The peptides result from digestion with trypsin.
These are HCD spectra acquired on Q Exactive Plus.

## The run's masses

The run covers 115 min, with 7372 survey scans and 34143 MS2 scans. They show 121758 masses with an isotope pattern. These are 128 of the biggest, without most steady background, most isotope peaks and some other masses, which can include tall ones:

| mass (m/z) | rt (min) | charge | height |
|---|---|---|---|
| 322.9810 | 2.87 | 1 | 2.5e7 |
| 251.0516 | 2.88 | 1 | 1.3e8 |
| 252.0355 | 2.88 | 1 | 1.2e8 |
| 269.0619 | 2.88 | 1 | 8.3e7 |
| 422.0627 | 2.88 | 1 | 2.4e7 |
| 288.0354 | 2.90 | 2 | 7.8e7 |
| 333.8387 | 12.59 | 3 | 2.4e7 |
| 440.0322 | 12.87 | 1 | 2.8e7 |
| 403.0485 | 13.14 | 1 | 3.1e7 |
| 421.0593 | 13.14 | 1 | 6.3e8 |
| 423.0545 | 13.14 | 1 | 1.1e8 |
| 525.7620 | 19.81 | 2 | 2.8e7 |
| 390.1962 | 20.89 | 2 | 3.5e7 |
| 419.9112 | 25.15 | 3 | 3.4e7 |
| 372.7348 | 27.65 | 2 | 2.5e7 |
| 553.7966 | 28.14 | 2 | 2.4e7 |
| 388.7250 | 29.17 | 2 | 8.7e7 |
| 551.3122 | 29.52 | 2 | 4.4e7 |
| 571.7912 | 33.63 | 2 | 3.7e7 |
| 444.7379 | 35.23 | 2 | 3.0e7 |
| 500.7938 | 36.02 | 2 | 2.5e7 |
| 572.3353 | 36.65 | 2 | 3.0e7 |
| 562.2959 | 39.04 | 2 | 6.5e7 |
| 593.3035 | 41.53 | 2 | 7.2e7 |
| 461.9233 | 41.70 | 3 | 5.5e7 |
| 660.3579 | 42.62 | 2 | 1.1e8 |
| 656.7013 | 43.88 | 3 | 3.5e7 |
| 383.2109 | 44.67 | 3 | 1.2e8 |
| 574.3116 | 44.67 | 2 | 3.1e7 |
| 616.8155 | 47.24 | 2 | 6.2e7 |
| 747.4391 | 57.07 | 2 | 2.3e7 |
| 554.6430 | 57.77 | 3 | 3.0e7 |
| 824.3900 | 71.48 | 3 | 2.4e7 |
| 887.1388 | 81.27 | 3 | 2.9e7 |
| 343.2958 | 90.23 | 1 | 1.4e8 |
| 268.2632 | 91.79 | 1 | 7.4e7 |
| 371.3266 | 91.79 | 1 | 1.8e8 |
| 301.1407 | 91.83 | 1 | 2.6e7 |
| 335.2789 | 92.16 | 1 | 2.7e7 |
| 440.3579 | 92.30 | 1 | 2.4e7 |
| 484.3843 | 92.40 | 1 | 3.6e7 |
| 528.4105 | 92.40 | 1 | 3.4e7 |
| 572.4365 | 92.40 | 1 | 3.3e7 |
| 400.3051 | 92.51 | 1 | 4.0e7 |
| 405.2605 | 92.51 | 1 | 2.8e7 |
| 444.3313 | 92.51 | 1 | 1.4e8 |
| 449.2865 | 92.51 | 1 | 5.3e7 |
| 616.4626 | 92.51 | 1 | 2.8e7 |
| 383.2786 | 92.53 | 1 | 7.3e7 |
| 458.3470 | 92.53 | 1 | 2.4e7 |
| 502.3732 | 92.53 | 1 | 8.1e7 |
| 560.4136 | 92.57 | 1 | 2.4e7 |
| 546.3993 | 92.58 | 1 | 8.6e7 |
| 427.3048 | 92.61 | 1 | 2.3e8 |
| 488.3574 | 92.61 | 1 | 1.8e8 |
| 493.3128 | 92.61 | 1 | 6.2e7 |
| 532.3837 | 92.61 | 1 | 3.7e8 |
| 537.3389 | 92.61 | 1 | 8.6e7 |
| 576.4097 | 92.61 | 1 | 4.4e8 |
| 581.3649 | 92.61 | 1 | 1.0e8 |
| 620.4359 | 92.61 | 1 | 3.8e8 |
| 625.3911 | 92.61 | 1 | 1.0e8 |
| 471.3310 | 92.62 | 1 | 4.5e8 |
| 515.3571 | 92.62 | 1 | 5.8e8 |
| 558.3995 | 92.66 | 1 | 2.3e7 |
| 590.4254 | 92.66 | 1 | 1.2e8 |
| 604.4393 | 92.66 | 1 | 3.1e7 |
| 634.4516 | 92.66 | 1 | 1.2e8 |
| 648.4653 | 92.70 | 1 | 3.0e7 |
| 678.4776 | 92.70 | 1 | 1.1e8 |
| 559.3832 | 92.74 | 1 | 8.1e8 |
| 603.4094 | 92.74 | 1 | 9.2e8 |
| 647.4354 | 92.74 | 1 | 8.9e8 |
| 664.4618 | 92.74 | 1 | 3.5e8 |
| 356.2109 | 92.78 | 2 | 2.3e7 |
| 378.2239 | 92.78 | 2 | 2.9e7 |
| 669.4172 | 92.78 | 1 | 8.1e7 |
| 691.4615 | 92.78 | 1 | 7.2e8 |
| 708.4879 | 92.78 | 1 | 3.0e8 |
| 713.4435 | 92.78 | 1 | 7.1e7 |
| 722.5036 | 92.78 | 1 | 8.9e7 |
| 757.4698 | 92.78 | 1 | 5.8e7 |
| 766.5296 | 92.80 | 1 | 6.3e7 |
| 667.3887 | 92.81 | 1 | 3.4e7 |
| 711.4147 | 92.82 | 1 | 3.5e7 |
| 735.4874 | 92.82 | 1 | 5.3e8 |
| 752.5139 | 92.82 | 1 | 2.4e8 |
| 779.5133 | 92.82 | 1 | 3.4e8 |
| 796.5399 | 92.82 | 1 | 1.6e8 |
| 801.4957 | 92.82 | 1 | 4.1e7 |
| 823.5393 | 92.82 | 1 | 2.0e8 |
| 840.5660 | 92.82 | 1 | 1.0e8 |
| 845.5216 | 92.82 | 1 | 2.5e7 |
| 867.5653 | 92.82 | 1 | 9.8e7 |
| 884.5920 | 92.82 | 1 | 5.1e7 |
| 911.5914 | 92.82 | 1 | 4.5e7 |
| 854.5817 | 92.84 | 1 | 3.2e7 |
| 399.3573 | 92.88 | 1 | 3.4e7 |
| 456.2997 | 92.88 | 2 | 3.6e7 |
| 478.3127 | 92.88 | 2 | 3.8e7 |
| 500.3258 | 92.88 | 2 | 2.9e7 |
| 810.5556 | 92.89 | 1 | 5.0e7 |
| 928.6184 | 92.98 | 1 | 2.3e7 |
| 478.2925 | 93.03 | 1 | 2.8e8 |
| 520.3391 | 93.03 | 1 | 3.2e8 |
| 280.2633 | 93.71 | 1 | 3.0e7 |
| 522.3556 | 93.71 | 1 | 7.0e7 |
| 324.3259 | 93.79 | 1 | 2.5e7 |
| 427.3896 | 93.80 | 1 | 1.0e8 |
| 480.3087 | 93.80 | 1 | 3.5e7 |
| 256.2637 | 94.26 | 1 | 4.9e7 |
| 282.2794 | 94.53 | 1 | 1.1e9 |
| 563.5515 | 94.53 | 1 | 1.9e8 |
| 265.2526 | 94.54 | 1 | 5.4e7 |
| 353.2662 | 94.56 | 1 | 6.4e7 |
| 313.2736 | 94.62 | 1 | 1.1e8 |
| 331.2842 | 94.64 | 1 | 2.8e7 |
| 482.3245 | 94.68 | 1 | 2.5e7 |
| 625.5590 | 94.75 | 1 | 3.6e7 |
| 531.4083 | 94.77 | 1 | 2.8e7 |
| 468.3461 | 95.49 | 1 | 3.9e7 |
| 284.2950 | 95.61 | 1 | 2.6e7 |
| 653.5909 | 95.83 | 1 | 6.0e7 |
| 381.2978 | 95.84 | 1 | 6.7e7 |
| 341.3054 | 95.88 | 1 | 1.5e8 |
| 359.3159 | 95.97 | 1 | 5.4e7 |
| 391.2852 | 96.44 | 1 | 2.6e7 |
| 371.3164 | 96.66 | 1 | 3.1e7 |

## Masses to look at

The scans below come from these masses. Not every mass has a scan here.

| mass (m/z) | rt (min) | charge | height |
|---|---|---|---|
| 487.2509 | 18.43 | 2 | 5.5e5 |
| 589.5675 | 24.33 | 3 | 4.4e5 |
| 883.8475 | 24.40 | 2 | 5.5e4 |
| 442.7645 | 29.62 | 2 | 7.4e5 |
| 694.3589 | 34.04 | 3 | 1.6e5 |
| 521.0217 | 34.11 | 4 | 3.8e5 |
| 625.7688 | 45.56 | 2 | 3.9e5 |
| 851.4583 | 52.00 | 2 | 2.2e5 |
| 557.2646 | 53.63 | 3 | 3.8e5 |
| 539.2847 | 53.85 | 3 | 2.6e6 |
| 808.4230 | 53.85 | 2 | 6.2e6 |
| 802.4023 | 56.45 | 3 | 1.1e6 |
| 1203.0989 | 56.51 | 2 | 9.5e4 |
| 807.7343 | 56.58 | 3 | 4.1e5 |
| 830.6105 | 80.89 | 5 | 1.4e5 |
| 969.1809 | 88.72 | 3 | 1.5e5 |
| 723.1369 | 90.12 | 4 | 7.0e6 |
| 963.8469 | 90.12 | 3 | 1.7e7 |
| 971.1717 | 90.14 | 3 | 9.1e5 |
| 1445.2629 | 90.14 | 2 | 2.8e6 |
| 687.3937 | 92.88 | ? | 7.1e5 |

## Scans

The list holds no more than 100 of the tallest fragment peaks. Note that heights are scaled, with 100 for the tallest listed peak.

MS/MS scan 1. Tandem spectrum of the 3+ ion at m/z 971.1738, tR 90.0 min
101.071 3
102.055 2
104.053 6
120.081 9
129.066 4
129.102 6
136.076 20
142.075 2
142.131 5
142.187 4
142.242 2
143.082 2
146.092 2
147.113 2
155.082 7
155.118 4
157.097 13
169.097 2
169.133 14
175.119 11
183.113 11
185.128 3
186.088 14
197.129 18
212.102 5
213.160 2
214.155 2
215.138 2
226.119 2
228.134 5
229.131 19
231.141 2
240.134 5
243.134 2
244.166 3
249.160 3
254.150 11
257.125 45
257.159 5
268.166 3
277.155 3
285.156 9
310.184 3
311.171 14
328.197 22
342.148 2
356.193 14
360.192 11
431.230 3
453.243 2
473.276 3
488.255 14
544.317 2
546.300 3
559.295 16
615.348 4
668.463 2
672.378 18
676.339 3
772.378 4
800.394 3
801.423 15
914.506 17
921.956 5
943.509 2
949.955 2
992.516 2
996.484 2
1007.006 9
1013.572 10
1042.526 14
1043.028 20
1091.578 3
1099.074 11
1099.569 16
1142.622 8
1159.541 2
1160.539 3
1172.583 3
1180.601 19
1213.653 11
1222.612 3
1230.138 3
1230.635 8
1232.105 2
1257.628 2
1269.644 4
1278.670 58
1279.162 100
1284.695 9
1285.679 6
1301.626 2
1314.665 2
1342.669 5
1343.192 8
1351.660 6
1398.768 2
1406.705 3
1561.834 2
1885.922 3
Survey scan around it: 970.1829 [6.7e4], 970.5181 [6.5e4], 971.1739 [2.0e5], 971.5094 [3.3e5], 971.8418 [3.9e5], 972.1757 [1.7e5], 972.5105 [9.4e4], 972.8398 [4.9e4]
Peaks accounted for: nothing assigned
Candidate: none found

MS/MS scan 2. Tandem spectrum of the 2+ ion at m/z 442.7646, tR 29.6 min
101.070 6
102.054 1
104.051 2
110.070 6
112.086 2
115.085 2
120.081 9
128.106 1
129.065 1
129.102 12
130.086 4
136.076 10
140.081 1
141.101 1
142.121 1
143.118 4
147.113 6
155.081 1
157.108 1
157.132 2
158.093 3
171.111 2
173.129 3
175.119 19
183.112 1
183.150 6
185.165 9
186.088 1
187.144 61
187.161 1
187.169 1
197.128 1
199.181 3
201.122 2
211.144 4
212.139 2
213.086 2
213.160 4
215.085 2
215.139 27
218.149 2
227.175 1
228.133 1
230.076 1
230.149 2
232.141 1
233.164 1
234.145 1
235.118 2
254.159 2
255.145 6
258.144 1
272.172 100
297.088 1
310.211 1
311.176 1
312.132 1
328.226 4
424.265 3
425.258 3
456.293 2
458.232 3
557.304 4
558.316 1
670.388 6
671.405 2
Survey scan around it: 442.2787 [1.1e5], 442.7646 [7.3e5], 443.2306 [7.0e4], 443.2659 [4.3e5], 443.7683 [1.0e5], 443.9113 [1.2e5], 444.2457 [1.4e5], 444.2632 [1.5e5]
Peaks accounted for: nothing assigned
Candidate: no peptide assigned

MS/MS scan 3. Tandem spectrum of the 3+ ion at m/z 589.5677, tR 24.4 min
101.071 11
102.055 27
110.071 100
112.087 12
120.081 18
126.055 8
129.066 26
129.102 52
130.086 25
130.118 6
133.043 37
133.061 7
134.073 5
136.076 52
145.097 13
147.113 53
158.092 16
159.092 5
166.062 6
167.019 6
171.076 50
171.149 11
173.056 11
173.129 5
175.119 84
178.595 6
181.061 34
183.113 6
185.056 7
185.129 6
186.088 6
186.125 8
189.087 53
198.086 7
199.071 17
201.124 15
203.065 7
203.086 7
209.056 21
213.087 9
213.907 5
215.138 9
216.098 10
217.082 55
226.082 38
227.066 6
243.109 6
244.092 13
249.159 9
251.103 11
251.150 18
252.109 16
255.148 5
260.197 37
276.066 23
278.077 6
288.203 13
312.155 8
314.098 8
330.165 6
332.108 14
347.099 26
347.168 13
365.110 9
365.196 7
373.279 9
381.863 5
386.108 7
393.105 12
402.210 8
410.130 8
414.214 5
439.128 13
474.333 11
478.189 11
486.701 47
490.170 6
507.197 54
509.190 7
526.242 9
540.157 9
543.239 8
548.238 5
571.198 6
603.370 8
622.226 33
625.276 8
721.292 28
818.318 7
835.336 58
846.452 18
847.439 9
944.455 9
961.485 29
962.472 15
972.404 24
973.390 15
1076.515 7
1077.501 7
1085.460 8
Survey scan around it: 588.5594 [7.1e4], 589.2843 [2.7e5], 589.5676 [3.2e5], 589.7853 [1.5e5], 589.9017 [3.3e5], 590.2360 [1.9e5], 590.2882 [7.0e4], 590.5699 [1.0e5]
Peaks accounted for:
- a1, 102.055
- imm(H), 110.071
- imm(R-NH3), 112.087
- imm(C(cam)), 133.043
- imm(Y), 136.076
- y1-NH3, 158.092
- y1, 175.119
- a2, 216.098
- b2-H2O, 226.082
- b2-NH3, 227.066
- b2, 244.092
- y3, 347.168
- int(LHN), 365.196
- b3-H2O, 386.108
- int(YLH), 414.214
- int(C[Carbamidomethyl]DY), 439.128
- y8-NH3++, 478.189
- y8++, 486.701
- y4-NH3, 490.170
- y4, 507.197
- y9++, 543.239
- y5, 622.226
- y6, 721.292
- y7, 835.336
- y8, 972.404
Candidate: ENC[Carbamidomethyl]DYLHNVDC[Carbamidomethyl]GDR
Conf.: confident, 99%

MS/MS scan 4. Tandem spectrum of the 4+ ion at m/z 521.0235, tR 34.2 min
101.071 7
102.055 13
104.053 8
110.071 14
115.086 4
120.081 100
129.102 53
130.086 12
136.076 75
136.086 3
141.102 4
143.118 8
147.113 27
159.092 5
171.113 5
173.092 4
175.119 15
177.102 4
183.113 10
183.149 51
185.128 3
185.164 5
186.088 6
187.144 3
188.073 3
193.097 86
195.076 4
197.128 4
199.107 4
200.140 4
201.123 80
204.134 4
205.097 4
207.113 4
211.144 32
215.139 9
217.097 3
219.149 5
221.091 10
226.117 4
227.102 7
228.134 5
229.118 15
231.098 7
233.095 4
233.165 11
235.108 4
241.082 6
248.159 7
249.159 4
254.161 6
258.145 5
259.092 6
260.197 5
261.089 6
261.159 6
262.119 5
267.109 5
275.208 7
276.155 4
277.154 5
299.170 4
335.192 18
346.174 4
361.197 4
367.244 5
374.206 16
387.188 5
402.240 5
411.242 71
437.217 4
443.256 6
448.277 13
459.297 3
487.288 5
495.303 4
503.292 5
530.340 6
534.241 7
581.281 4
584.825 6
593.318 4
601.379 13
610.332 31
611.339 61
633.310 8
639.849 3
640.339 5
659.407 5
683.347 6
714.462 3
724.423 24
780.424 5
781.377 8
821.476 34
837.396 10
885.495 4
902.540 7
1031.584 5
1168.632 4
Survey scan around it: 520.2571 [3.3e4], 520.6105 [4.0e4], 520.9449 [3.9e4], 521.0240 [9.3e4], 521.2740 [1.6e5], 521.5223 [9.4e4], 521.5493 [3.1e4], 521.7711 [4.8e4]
Peaks accounted for:
- imm(Q), 101.071
- imm(E), 102.055
- imm(H), 110.071
- y1-H2O, 129.102
- y1-NH3, 130.086
- y1, 147.113
- y3-NH3++, 200.140
- a2, 201.123
- b2, 229.118
- y4, 530.340
- y10++, 584.825
- y5, 601.379
- y11-H2O++, 639.849
- y11-NH3++, 640.339
- y6, 714.462
- y8, 902.540
- y9, 1031.584
- y10, 1168.632
Candidate: DLEEANIQHESTLANLRK
Conf.: fairly confident, 90%

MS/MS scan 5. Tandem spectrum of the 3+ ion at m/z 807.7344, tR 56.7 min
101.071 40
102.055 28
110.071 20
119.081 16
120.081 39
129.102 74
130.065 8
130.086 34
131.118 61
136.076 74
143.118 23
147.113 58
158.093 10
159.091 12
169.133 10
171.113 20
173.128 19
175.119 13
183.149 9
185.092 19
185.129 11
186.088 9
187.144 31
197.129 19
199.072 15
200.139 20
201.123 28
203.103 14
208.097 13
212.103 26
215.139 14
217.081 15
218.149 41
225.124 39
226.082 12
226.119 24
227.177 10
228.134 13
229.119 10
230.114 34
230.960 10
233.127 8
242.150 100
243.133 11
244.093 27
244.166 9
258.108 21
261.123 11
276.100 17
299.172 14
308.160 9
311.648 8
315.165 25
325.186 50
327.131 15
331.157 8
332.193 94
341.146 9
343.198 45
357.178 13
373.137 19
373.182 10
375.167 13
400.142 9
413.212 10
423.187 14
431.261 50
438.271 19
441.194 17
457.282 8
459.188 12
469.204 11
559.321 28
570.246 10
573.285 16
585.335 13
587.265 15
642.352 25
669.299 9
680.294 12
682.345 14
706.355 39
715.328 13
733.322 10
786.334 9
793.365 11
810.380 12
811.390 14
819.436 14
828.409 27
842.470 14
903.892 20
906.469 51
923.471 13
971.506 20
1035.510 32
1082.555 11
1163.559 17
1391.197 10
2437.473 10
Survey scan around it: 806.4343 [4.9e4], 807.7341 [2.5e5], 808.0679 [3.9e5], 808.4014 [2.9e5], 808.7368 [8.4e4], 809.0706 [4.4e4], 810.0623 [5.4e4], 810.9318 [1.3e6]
Peaks accounted for:
- imm(Q), 101.071
- imm(E), 102.055
- y1-H2O, 129.102
- y1-NH3, 130.086
- y1, 147.113
- y2-H2O, 200.139
- y2-NH3, 201.123
- y2, 218.149
- b2-NH3, 225.124
- b2, 242.150
- y3-NH3, 315.165
- b3-H2O, 325.186
- y3, 332.193
- b3, 343.198
- int(IEN), 357.178
- int(ENE), 373.137
- int(M[Oxidation]QV), 375.167
- int(QVNA), 413.212
- y4, 431.261
- b4-H2O, 438.271
- y5, 559.321
- y10-H2O++, 573.285
- y6-CH4SO, 642.352
- b6-NH3, 682.345
- y6, 706.355
- b7-NH3, 811.390
- y7, 819.436
- b7, 828.409
- y8-CH4SO, 842.470
- y8, 906.469
- b8-H2O, 923.471
- y9, 1035.510
- y10, 1163.559
Candidate: IQTIENELDTTQESLM[Oxidation]QVNAK
Conf.: confident, 99%

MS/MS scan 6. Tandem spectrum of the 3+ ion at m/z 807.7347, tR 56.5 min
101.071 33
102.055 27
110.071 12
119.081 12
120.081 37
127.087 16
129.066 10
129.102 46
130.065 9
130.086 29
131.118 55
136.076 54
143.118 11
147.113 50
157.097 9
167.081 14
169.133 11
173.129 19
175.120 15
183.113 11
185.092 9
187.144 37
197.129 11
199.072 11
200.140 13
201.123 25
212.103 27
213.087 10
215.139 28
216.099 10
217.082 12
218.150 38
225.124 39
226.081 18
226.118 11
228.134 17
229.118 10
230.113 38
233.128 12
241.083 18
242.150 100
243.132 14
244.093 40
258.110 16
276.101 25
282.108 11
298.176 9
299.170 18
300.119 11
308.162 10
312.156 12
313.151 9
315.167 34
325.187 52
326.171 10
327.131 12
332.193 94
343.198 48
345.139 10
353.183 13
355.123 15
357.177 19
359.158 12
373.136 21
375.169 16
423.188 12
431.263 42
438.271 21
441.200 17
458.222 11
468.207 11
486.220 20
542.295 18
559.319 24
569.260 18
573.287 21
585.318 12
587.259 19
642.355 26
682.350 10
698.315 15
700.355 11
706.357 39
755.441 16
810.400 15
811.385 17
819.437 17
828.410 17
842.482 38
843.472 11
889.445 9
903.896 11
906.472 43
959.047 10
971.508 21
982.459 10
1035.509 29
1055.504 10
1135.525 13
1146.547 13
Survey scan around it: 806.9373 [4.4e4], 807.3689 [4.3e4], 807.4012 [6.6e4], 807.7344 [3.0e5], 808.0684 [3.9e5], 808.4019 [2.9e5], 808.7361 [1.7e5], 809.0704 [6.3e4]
Same precursor as scan 5 and at about the same time. Recurring here: scan 5's y2, y3, y4, y5, y6, y7, y8 and y9.
Peaks accounted for:
- imm(Q), 101.071
- imm(E), 102.055
- y1-H2O, 129.102
- y1-NH3, 130.086
- y1, 147.113
- int(TI-CO), 187.144
- int(TI-H2O), 197.129
- int(DT-H2O), 199.072
- y2-H2O, 200.140
- y2-NH3, 201.123
- int(QT-H2O), 212.103
- int(TI), 215.139
- int(EN-CO), 216.099
- int(DT), 217.082
- y2, 218.150
- b2-NH3, 225.124
- int(EN-H2O), 226.081
- int(QV), 228.134
- int(LD), 229.118
- int(QT), 230.113
- b2, 242.150
- int(IE), 243.132
- int(EN), 244.093
- int(QE), 258.110
- int(M[Oxidation]Q), 276.101
- y3-NH3, 315.167
- b3-H2O, 325.187
- b3-NH3, 326.171
- int(QES-H2O), 327.131
- y3, 332.193
- b3, 343.198
- int(QES), 345.139
- int(ENE-H2O), 355.123
- int(IEN), 357.177
- int(TQE), 359.158
- int(ENE), 373.136
- int(M[Oxidation]QV), 375.169
- y4, 431.263
- b4-H2O, 438.271
- int(TIEN), 458.222
- int(IENE), 486.220
- y5-NH3, 542.295
- y5, 559.319
- y10-H2O++, 573.287
- b5, 585.318
- y6-CH4SO, 642.355
- y6, 706.357
- y7-CH4SO, 755.441
- b7-H2O, 810.400
- b7-NH3, 811.385
- y7, 819.437
- b7, 828.410
- y8-NH3, 889.445
- y8, 906.472
- y9, 1035.509
- y10-NH3, 1146.547
Candidate: IQTIENELDTTQESLM[Oxidation]QVNAK
Conf.: confident, 99%

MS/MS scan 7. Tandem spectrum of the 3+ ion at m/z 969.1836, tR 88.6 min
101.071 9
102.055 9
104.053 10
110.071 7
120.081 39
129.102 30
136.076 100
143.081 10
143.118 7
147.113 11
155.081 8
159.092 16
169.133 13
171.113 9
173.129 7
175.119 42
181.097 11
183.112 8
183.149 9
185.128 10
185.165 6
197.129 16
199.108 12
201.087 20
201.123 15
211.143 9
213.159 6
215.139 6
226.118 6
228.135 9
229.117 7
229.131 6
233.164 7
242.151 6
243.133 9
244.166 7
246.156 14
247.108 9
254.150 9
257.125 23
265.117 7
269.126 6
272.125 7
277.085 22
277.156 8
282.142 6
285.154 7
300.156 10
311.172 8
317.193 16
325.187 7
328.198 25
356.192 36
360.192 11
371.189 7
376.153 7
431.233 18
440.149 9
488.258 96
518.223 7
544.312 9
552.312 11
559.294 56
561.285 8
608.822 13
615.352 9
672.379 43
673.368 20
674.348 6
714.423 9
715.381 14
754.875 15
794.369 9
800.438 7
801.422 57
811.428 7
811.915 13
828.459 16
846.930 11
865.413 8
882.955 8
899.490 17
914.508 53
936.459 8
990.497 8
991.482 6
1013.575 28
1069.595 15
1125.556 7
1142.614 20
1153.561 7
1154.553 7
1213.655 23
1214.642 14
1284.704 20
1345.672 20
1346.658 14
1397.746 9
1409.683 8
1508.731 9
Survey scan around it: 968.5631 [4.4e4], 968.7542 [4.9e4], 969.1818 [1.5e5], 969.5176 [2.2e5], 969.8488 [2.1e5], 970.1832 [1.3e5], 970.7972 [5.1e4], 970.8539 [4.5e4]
Peaks accounted for:
- imm(E), 102.055
- imm(M), 104.053
- a2, 129.102
- imm(Y), 136.076
- int(AA), 143.081
- int(AV-CO), 143.118
- int(PV-CO), 169.133
- int(AV), 171.113
- y1, 175.119
- int(LA), 185.128
- int(VL-CO), 185.165
- int(PV), 197.129
- int(AE), 201.087
- int(EV-CO), 201.123
- int(VL), 213.159
- int(LE-CO), 215.139
- int(GAP), 226.118
- b3, 228.135
- int(EV), 229.117
- y2-NH3, 229.131
- int(AAV), 242.151
- int(LE), 243.133
- y2, 246.156
- int(NAA), 257.125
- int(AAE), 272.125
- int(M[Oxidation]E), 277.085
- int(YL), 277.156
- int(AEV-H2O), 282.142
- b4, 285.154
- int(AEV), 300.156
- y3, 317.193
- int(GAPV), 325.187
- a5, 328.198
- b5, 356.192
- int(PVY), 360.192
- int(VM[Oxidation]E), 376.153
- y4, 431.233
- int(M[Oxidation]EY), 440.149
- y5, 488.258
- int(PVYLA), 544.312
- b7, 552.312
- y6, 559.294
- int(PVYLAA), 615.352
- y7, 672.379
- b8, 715.381
- y8, 801.422
- b9, 828.459
- b10, 899.490
- y9, 914.508
- y10, 1013.575
- b12, 1069.595
- y11, 1142.614
- y12, 1213.655
- y13, 1284.704
- b14, 1345.672
- b15, 1508.731
Candidate: VGAGAPVYLAAVM[Oxidation]EYLAAEVLELAGNAAR
Conf.: fairly confident, 90%

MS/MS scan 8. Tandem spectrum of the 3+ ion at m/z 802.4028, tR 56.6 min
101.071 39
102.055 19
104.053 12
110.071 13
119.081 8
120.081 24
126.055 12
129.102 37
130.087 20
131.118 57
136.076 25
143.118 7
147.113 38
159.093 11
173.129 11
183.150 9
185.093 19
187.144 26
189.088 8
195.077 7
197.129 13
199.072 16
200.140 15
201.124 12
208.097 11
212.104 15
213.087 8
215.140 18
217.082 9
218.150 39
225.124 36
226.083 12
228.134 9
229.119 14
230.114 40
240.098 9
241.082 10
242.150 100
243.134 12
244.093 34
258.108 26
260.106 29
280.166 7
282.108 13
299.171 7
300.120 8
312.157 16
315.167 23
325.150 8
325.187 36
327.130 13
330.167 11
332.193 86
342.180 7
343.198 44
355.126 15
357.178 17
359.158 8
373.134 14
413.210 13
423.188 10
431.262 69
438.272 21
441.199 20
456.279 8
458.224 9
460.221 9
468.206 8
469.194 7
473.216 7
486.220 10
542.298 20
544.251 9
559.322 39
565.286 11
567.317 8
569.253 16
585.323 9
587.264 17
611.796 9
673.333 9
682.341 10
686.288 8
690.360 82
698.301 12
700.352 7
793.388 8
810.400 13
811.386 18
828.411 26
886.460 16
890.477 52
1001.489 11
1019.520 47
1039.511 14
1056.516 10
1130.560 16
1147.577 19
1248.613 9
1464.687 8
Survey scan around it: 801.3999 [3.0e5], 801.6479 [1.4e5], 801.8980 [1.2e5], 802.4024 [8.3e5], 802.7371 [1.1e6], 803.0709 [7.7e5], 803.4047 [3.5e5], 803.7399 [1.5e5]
Against scan 5, this peptide measures about 15.99 Da lighter. Shared peaks include scan 5's b2, b3, b7, y1, y2, y3, y4 and y5. Moved by the same mass: scan 5's y6 to 690.360, y8 to 890.477, y9 to 1019.520, y10 to 1147.577.
Peaks accounted for:
- imm(Q), 101.071
- imm(E), 102.055
- imm(M), 104.053
- y1-H2O, 129.102
- y1-NH3, 130.087
- y1, 147.113
- int(TI-CO), 187.144
- int(DT-CO), 189.088
- int(TI-H2O), 197.129
- int(DT-H2O), 199.072
- y2-H2O, 200.140
- y2-NH3, 201.124
- int(QT-H2O), 212.104
- int(TI), 215.140
- int(DT), 217.082
- y2, 218.150
- b2-NH3, 225.124
- int(EN-H2O), 226.083
- int(QV), 228.134
- int(LD), 229.119
- int(QT), 230.114
- int(QE-H2O), 240.098
- b2, 242.150
- int(IE), 243.134
- int(EN), 244.093
- int(QE), 258.108
- int(MQ), 260.106
- y5++, 280.166
- int(LDT-H2O), 312.157
- y3-NH3, 315.167
- b3-H2O, 325.187
- int(LDT), 330.167
- y3, 332.193
- int(QVN), 342.180
- b3, 343.198
- int(ENE-H2O), 355.126
- int(IEN), 357.178
- int(TQE), 359.158
- int(ENE), 373.134
- y4, 431.262
- b4-H2O, 438.272
- b4, 456.279
- int(TIEN), 458.224
- int(SLMQ), 460.221
- int(MQVN), 473.216
- int(IENE), 486.220
- y5-NH3, 542.298
- y5, 559.322
- y10-H2O++, 565.286
- b5-H2O, 567.317
- b5, 585.323
- y6-NH3, 673.333
- b6-NH3, 682.341
- y6, 690.360
- b7-H2O, 810.400
- b7-NH3, 811.386
- b7, 828.411
- y8, 890.477
- y9, 1019.520
- b9, 1056.516
- y10-NH3, 1130.560
- y10, 1147.577
Candidate: IQTIENELDTTQESLMQVNAK
Conf.: confident, 99%

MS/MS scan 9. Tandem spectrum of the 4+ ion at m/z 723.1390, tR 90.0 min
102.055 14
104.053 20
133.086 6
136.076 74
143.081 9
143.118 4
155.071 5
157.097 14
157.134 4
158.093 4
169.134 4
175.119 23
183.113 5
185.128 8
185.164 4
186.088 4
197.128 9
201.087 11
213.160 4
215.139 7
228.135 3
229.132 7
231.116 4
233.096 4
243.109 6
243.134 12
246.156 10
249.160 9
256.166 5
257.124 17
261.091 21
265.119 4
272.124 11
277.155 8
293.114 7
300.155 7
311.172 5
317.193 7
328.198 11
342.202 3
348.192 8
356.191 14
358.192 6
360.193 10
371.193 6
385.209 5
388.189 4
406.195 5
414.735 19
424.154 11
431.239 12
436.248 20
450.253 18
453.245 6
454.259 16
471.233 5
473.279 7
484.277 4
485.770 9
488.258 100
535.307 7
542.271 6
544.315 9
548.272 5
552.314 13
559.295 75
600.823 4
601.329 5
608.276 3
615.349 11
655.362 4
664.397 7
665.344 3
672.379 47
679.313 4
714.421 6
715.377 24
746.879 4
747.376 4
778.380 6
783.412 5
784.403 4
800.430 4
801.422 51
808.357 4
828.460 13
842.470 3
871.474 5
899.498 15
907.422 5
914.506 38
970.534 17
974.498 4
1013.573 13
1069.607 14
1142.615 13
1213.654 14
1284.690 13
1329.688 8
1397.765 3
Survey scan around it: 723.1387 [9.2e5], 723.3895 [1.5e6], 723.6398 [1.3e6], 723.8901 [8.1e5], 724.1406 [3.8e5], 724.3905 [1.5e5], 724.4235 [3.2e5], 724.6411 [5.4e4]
Compared with scan 7, this peptide measures about 16.00 Da lighter. Recurring here: that scan's y6, y7, y8, y9, y10, y11, y12 and y13. Shifted by that mass: scan 7's b14 to 1329.688.
Peaks accounted for:
- imm(E), 102.055
- imm(M), 104.053
- imm(Y), 136.076
- int(AA), 143.081
- b2, 157.097
- int(LA-CO), 157.134
- y1-NH3, 158.093
- int(PV-CO), 169.134
- y1, 175.119
- int(LA), 185.128
- int(VL-CO), 185.164
- int(NA), 186.088
- int(PV), 197.128
- int(AE), 201.087
- int(VL), 213.160
- int(LE-CO), 215.139
- b3, 228.135
- y2-NH3, 229.132
- int(VM), 231.116
- int(ME-CO), 233.096
- int(AGN), 243.109
- int(LE), 243.134
- y2, 246.156
- int(YL-CO), 249.160
- int(LAA), 256.166
- int(NAA), 257.124
- int(ME), 261.091
- int(EY-CO), 265.119
- int(AAE), 272.124
- int(YL), 277.155
- int(EY), 293.114
- int(AEV), 300.155
- y3, 317.193
- a5, 328.198
- int(EVL), 342.202
- int(YLA), 348.192
- b5, 356.191
- int(PVY), 360.193
- int(AAEV), 371.193
- int(LAAE), 385.209
- int(EYL-H2O), 388.189
- int(EYL), 406.195
- int(MEY), 424.154
- y4, 431.239
- b6, 453.245
- y5-NH3, 471.233
- int(PVYL), 473.279
- y5, 488.258
- y6-NH3, 542.271
- int(PVYLA), 544.315
- b7, 552.314
- y6, 559.295
- int(PVYLAA), 615.349
- y7, 672.379
- b8, 715.377
- y8-H2O, 783.412
- y8, 801.422
- b9, 828.460
- b10, 899.498
- y9, 914.506
- b11, 970.534
- y10, 1013.573
- b12, 1069.607
- y11, 1142.615
- y12, 1213.654
- y13, 1284.690
- b14, 1329.688
- y14, 1397.765
Candidate: VGAGAPVYLAAVMEYLAAEVLELAGNAAR
Conf.: confident, 99%

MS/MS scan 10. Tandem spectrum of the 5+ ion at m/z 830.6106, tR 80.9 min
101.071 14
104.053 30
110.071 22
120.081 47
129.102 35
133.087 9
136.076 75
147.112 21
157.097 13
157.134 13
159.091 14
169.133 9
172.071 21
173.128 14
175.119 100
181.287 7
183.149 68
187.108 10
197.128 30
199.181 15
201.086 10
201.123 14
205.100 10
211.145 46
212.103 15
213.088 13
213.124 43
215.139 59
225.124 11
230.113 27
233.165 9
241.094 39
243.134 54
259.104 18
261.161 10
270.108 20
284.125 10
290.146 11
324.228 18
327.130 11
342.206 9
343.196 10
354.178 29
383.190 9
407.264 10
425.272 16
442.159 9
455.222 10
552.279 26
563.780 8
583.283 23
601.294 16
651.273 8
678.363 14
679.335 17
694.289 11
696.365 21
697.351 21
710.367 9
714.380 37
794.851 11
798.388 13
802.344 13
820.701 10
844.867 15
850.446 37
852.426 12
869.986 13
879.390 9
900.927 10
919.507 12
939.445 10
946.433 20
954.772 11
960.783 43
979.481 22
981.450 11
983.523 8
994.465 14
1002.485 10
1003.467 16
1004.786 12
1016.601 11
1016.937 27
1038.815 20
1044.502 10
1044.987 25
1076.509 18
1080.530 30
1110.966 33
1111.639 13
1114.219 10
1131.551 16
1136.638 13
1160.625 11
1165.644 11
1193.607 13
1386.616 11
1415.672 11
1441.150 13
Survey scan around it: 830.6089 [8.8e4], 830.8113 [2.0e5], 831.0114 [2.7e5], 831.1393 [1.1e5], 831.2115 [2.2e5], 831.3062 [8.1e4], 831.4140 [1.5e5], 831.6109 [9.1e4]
Peaks accounted for:
- imm(Q), 101.071
- imm(M), 104.053
- imm(H), 110.071
- imm(Y), 136.076
- b2, 172.071
- y1, 175.119
- b3-H2O, 241.094
- b3, 259.104
- y2, 290.146
- int(IPI), 324.228
- int(PND), 327.130
- int(ITQ), 343.196
- b4-H2O, 354.178
- int(PNDD), 442.159
- b5-H2O, 455.222
- y4, 552.279
- b6-H2O, 583.283
- b6, 601.294
- b7-H2O, 696.365
- b7-NH3, 697.351
- b7, 714.380
- y7, 850.446
- y16++, 939.445
- y25+++, 960.783
- y8, 979.481
- y18++, 1044.502
- y9, 1080.530
- y10, 1193.607
Candidate: NGSITQIPILTMPNDDITHPIPDLTGYITEGQIYVDR + a calcium ion in place of two protons (+37.947 Da) (site open)
Conf.: tentative, 40%

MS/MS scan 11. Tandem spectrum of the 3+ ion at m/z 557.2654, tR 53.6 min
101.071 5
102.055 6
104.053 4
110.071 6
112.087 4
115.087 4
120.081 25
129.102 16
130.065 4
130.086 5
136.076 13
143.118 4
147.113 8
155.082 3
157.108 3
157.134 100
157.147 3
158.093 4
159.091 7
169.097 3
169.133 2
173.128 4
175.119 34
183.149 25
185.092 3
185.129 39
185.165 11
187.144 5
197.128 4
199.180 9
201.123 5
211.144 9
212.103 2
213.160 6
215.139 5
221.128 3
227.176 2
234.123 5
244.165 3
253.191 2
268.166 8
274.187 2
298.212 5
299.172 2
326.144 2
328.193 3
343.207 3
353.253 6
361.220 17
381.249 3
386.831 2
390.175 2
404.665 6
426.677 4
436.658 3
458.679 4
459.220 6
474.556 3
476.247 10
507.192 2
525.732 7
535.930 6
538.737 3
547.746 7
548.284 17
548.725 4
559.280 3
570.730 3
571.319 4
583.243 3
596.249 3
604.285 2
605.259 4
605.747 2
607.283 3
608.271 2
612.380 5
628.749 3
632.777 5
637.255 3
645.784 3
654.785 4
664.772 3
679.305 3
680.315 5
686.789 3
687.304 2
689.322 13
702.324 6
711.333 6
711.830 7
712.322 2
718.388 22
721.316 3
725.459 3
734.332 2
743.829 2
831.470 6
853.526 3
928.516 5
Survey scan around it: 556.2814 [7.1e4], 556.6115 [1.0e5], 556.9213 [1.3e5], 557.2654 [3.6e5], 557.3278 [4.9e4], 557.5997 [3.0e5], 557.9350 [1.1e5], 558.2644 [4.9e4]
Peaks accounted for:
- imm(E), 102.055
- imm(M), 104.053
- imm(R-NH3), 112.087
- y1-H2O, 157.108
- a2, 157.134
- y1-NH3, 158.093
- y1, 175.119
- b2, 185.129
- y2, 274.187
- b3, 298.212
- y3-H2O, 343.207
- y3, 361.220
- y4-NH3, 459.220
- y4, 476.247
- y5, 607.283
- y11-NH3++, 628.749
- y11++, 637.255
- y12++, 686.789
- y13-H2O++, 734.332
Candidate: AILVDLEP[Oxidation]GTMDSVR and a calcium ion in place of two protons (+37.947 Da), position not fixed by the fragments
Conf.: leaning, 80%
Alternative assignments: AILVDLEPGTM[Oxidation]DSVR, carrying a calcium ion in place of two protons (+37.947 Da) at an undetermined site, doubtful, 10%

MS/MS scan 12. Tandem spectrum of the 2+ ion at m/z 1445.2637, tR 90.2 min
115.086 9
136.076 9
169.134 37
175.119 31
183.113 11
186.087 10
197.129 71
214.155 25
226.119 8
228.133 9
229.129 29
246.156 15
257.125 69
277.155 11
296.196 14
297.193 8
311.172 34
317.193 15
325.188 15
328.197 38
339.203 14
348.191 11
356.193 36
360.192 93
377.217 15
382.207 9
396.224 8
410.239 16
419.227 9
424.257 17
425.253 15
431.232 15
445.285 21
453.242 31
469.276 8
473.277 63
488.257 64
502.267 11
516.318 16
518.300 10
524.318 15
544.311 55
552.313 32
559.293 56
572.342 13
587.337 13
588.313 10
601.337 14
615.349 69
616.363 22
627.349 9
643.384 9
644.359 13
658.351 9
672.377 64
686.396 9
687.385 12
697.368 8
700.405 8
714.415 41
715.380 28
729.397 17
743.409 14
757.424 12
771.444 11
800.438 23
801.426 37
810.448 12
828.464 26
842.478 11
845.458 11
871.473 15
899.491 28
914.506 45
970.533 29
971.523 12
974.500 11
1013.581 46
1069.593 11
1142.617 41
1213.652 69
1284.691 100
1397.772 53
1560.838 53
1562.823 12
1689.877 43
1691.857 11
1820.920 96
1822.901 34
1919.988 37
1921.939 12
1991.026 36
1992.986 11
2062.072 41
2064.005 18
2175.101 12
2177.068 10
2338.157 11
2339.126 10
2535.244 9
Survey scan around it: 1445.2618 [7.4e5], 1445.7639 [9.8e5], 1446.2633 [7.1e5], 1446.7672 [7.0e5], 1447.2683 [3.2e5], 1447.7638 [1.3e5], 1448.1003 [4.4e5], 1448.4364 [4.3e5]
Same neutral mass as scan 9, in a different charge state and at about the same time. The peaks in common include that scan's y7, y8, y9, y10, y11, y12, y13 and y14.
Peaks accounted for:
- imm(Y), 136.076
- int(PV-CO), 169.134
- y1, 175.119
- int(NA), 186.087
- int(PV), 197.129
- int(GAP), 226.119
- b3, 228.133
- y2-NH3, 229.129
- y2, 246.156
- int(NAA), 257.125
- int(YL), 277.155
- y3, 317.193
- int(GAPV), 325.188
- a5, 328.197
- int(YLA), 348.191
- b5, 356.193
- int(PVY), 360.192
- int(YLAA), 419.227
- a6, 425.253
- y4, 431.232
- b6, 453.242
- int(PVYL), 473.277
- y5, 488.257
- a7, 524.318
- int(PVYLA), 544.311
- b7, 552.313
- y6, 559.293
- int(PVYLAA), 615.349
- y7, 672.377
- a8, 687.385
- b8-H2O, 697.368
- b8, 715.380
- y8, 801.426
- b9-H2O, 810.448
- b9, 828.464
- b10, 899.491
- y9, 914.506
- b11, 970.533
- y10, 1013.581
- b12, 1069.593
- y11, 1142.617
- y12, 1213.652
- y13, 1284.691
- y14, 1397.772
- y15, 1560.838
- y16, 1689.877
- y17, 1820.920
- y18, 1919.988
- y19, 1991.026
- y20, 2062.072
Candidate: VGAGAPVYLAAVMEYLAAEVLELAGNAAR
Conf.: confident, 99%

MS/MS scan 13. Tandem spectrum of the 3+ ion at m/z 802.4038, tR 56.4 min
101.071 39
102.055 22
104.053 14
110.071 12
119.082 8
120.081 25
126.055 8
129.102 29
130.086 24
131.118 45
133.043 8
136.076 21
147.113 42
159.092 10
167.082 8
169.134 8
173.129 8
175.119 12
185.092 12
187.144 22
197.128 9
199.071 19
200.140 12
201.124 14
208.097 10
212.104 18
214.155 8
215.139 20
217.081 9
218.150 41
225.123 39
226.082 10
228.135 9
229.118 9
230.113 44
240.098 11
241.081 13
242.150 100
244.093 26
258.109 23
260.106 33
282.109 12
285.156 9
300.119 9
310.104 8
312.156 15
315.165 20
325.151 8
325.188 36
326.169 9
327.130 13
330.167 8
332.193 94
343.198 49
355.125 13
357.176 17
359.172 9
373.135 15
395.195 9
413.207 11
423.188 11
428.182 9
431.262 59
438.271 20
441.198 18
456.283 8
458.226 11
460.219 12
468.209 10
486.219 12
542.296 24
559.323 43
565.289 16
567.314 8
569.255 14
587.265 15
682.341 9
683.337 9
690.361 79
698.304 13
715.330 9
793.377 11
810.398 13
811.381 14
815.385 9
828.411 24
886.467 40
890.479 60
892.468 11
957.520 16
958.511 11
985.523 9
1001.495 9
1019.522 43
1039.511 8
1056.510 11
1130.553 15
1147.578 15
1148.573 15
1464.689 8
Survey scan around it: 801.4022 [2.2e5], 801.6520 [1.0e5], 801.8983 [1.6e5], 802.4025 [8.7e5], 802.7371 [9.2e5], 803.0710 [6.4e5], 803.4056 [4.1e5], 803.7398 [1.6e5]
The same precursor as scan 8 and at about the same time. Recurring here: scan 8's y2, y3, y4, y5, y6, y8, y9 and y10.
Peaks accounted for:
- imm(Q), 101.071
- imm(E), 102.055
- imm(M), 104.053
- y1-H2O, 129.102
- y1-NH3, 130.086
- y1, 147.113
- int(TI-CO), 187.144
- int(TI-H2O), 197.128
- int(DT-H2O), 199.071
- y2-H2O, 200.140
- y2-NH3, 201.124
- int(QT-H2O), 212.104
- a2, 214.155
- int(TI), 215.139
- int(DT), 217.081
- y2, 218.150
- b2-NH3, 225.123
- int(EN-H2O), 226.082
- int(QV), 228.135
- int(LD), 229.118
- int(QT), 230.113
- int(QE-H2O), 240.098
- b2, 242.150
- int(EN), 244.093
- int(QE), 258.109
- int(MQ), 260.106
- int(VNA), 285.156
- int(LDT-H2O), 312.156
- y3-NH3, 315.165
- b3-H2O, 325.188
- b3-NH3, 326.169
- int(LDT), 330.167
- y3, 332.193
- b3, 343.198
- int(ENE-H2O), 355.125
- int(IEN), 357.176
- int(MQV), 359.172
- int(ENE), 373.135
- y4, 431.262
- b4-H2O, 438.271
- b4, 456.283
- int(TIEN), 458.226
- int(IENE), 486.219
- y5-NH3, 542.296
- y5, 559.323
- y10-H2O++, 565.289
- b5-H2O, 567.314
- b6-NH3, 682.341
- y6, 690.361
- b7-H2O, 810.398
- b7-NH3, 811.381
- b7, 828.411
- y8, 890.479
- y9, 1019.522
- y10-NH3, 1130.553
- y10, 1147.578
- y10 iso1, 1148.573
- y13, 1464.689
Candidate: IQTIENELDTTQESLMQVNAK
Conf.: confident, 99%

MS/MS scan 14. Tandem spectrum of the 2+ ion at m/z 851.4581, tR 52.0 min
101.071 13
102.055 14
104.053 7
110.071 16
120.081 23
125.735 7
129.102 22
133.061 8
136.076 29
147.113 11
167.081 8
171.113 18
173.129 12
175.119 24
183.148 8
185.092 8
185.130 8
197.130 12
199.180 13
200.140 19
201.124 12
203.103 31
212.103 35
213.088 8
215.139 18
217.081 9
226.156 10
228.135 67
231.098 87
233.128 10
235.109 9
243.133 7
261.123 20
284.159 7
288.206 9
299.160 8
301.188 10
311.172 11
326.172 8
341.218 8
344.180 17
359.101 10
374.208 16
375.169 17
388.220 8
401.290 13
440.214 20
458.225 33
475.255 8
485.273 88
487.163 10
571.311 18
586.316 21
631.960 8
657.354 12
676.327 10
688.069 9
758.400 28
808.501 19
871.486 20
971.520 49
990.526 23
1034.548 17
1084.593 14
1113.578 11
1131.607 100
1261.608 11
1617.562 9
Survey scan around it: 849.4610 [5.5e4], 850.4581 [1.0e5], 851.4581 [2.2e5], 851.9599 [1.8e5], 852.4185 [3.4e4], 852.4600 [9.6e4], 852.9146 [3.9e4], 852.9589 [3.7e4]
Peaks accounted for:
- imm(E), 102.055
- y1-H2O, 129.102
- imm(Y), 136.076
- y1, 147.113
- int(PS-H2O), 167.081
- int(PS), 185.092
- int(IT-H2O), 197.130
- int(IN-CO), 200.140
- a2, 203.103
- b2-H2O, 213.088
- int(IT), 215.139
- y2-H2O, 226.156
- int(IN), 228.135
- b2, 231.098
- int(PY-CO), 233.128
- int(EI), 243.133
- int(PY), 261.123
- y3-NH3, 284.159
- y3, 301.188
- b3-H2O, 326.172
- int(INL), 341.218
- b3, 344.180
- int(LPY), 374.208
- y4, 388.220
- b4-H2O, 440.214
- b4, 458.225
- int(PYIT), 475.255
- y5, 485.273
- b5, 571.311
- y6, 586.316
- y7, 657.354
- y8, 758.400
- y9, 871.486
- y10, 1034.548
- y11-H2O, 1113.578
- y11, 1131.607
Candidate: TEINLPYITATPSGPK
Conf.: confident, 99%

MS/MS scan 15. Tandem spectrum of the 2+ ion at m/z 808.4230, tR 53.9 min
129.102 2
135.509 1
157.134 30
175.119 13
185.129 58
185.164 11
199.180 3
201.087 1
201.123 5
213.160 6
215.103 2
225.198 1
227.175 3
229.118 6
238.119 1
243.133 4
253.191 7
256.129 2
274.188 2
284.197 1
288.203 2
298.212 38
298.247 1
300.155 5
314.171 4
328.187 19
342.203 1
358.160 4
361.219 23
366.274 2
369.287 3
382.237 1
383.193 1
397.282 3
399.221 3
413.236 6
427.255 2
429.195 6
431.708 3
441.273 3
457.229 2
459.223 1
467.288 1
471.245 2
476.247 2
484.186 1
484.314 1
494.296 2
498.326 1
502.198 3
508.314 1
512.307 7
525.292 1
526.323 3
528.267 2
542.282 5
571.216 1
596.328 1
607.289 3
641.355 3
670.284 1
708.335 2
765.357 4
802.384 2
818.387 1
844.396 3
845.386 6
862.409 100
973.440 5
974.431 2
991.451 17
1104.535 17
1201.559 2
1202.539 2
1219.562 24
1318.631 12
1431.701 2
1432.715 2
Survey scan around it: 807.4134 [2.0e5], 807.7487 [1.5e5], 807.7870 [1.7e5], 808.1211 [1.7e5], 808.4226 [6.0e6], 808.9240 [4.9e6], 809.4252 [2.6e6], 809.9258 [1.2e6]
Peaks accounted for:
- a2, 157.134
- y1, 175.119
- b2, 185.129
- int(LV-CO), 185.164
- int(IL-CO), 199.180
- int(DL-CO), 201.123
- int(LV), 213.160
- int(VD), 215.103
- int(IL), 227.175
- int(DL), 229.118
- int(PGT-H2O), 238.119
- int(LE), 243.133
- int(PGT), 256.129
- y2, 274.188
- b3, 298.212
- int(LVD), 328.187
- int(DLE), 358.160
- y3, 361.219
- a4, 369.287
- b4, 397.282
- y8++, 431.708
- int(ILVD), 441.273
- int(VDLE), 457.229
- y4-NH3, 459.223
- y4, 476.247
- a5, 484.314
- b5-H2O, 494.296
- int(PGTMD), 502.198
- b5, 512.307
- y5, 607.289
- y6, 708.335
- y7, 765.357
- y8-H2O, 844.396
- y8-NH3, 845.386
- y8, 862.409
- y9-H2O, 973.440
- y9-NH3, 974.431
- y9, 991.451
- y10, 1104.535
- y11-H2O, 1201.559
- y11-NH3, 1202.539
- y11, 1219.562
- y12, 1318.631
Candidate: AILVDLEPGTMDSVR
Conf.: confident, 99%

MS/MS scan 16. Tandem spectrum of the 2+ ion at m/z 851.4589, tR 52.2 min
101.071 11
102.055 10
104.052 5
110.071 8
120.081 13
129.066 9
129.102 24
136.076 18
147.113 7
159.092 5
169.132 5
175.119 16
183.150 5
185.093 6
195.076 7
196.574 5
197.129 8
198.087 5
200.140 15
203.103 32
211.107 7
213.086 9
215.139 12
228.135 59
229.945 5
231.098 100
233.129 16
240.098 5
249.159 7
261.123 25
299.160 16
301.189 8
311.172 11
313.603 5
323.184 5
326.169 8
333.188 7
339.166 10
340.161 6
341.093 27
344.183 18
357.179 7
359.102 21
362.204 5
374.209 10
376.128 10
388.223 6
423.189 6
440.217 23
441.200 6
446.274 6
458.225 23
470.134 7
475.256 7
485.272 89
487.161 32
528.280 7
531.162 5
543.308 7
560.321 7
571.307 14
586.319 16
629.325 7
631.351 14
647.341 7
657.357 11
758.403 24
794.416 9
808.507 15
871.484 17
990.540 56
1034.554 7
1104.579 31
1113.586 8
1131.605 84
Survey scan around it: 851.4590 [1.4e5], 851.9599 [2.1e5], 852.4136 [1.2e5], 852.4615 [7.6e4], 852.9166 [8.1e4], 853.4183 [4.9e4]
Same precursor as scan 14 and at about the same time. The peaks in common include scan 14's y4, y5, y6, y7, y8, y9, y10 and y11.
Peaks accounted for:
- imm(E), 102.055
- y1-H2O, 129.102
- imm(Y), 136.076
- y1, 147.113
- int(PS), 185.093
- int(IT-H2O), 197.129
- int(IN-CO), 200.140
- a2, 203.103
- b2-H2O, 213.086
- int(IT), 215.139
- int(IN), 228.135
- b2, 231.098
- int(PY-CO), 233.129
- int(PY), 261.123
- y3, 301.189
- b3-H2O, 326.169
- int(PSGP), 339.166
- b3, 344.183
- int(EIN), 357.179
- int(LPY), 374.209
- y4, 388.223
- b4-H2O, 440.217
- b4-NH3, 441.200
- b4, 458.225
- int(PYIT), 475.256
- y5, 485.272
- b5, 571.307
- y6, 586.319
- int(PYITAT), 647.341
- y7, 657.357
- y8, 758.403
- y9, 871.484
- y10, 1034.554
- y11-H2O, 1113.586
- y11, 1131.605
Candidate: TEINLPYITATPSGPK
Conf.: confident, 99%

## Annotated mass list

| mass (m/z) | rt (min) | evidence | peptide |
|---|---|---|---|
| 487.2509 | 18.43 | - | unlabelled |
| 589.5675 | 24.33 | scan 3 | ENC[Carbamidomethyl]DYLHNVDC[Carbamidomethyl]GDR |
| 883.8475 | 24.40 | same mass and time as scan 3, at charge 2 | ENC[Carbamidomethyl]DYLHNVDC[Carbamidomethyl]GDR |
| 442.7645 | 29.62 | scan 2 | unlabelled |
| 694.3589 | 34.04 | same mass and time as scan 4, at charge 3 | DLEEANIQHESTLANLRK |
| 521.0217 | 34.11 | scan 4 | DLEEANIQHESTLANLRK |
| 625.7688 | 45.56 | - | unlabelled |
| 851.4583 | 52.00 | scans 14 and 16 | TEINLPYITATPSGPK |
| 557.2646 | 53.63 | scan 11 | AILVDLEP[Oxidation]GTMDSVR with a calcium ion in place of two protons (+37.947 Da) (unlocalised) (site uncertain) |
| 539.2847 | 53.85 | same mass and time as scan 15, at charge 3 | AILVDLEPGTMDSVR |
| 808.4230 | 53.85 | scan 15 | AILVDLEPGTMDSVR |
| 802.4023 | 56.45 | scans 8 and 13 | IQTIENELDTTQESLMQVNAK |
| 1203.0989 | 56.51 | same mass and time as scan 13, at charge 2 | IQTIENELDTTQESLMQVNAK |
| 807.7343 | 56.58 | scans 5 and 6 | IQTIENELDTTQESLM[Oxidation]QVNAK |
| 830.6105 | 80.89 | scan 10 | NGSITQIPILTMPNDDITHPIPDLTGYITEGQIYVDR with a calcium ion in place of two protons (+37.947 Da) (unlocalised) (only a guess) |
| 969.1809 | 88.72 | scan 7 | VGAGAPVYLAAVM[Oxidation]EYLAAEVLELAGNAAR |
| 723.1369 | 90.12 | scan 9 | VGAGAPVYLAAVMEYLAAEVLELAGNAAR |
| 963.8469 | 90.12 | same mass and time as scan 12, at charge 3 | VGAGAPVYLAAVMEYLAAEVLELAGNAAR |
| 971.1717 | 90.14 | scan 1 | unlabelled |
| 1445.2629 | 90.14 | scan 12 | VGAGAPVYLAAVMEYLAAEVLELAGNAAR |
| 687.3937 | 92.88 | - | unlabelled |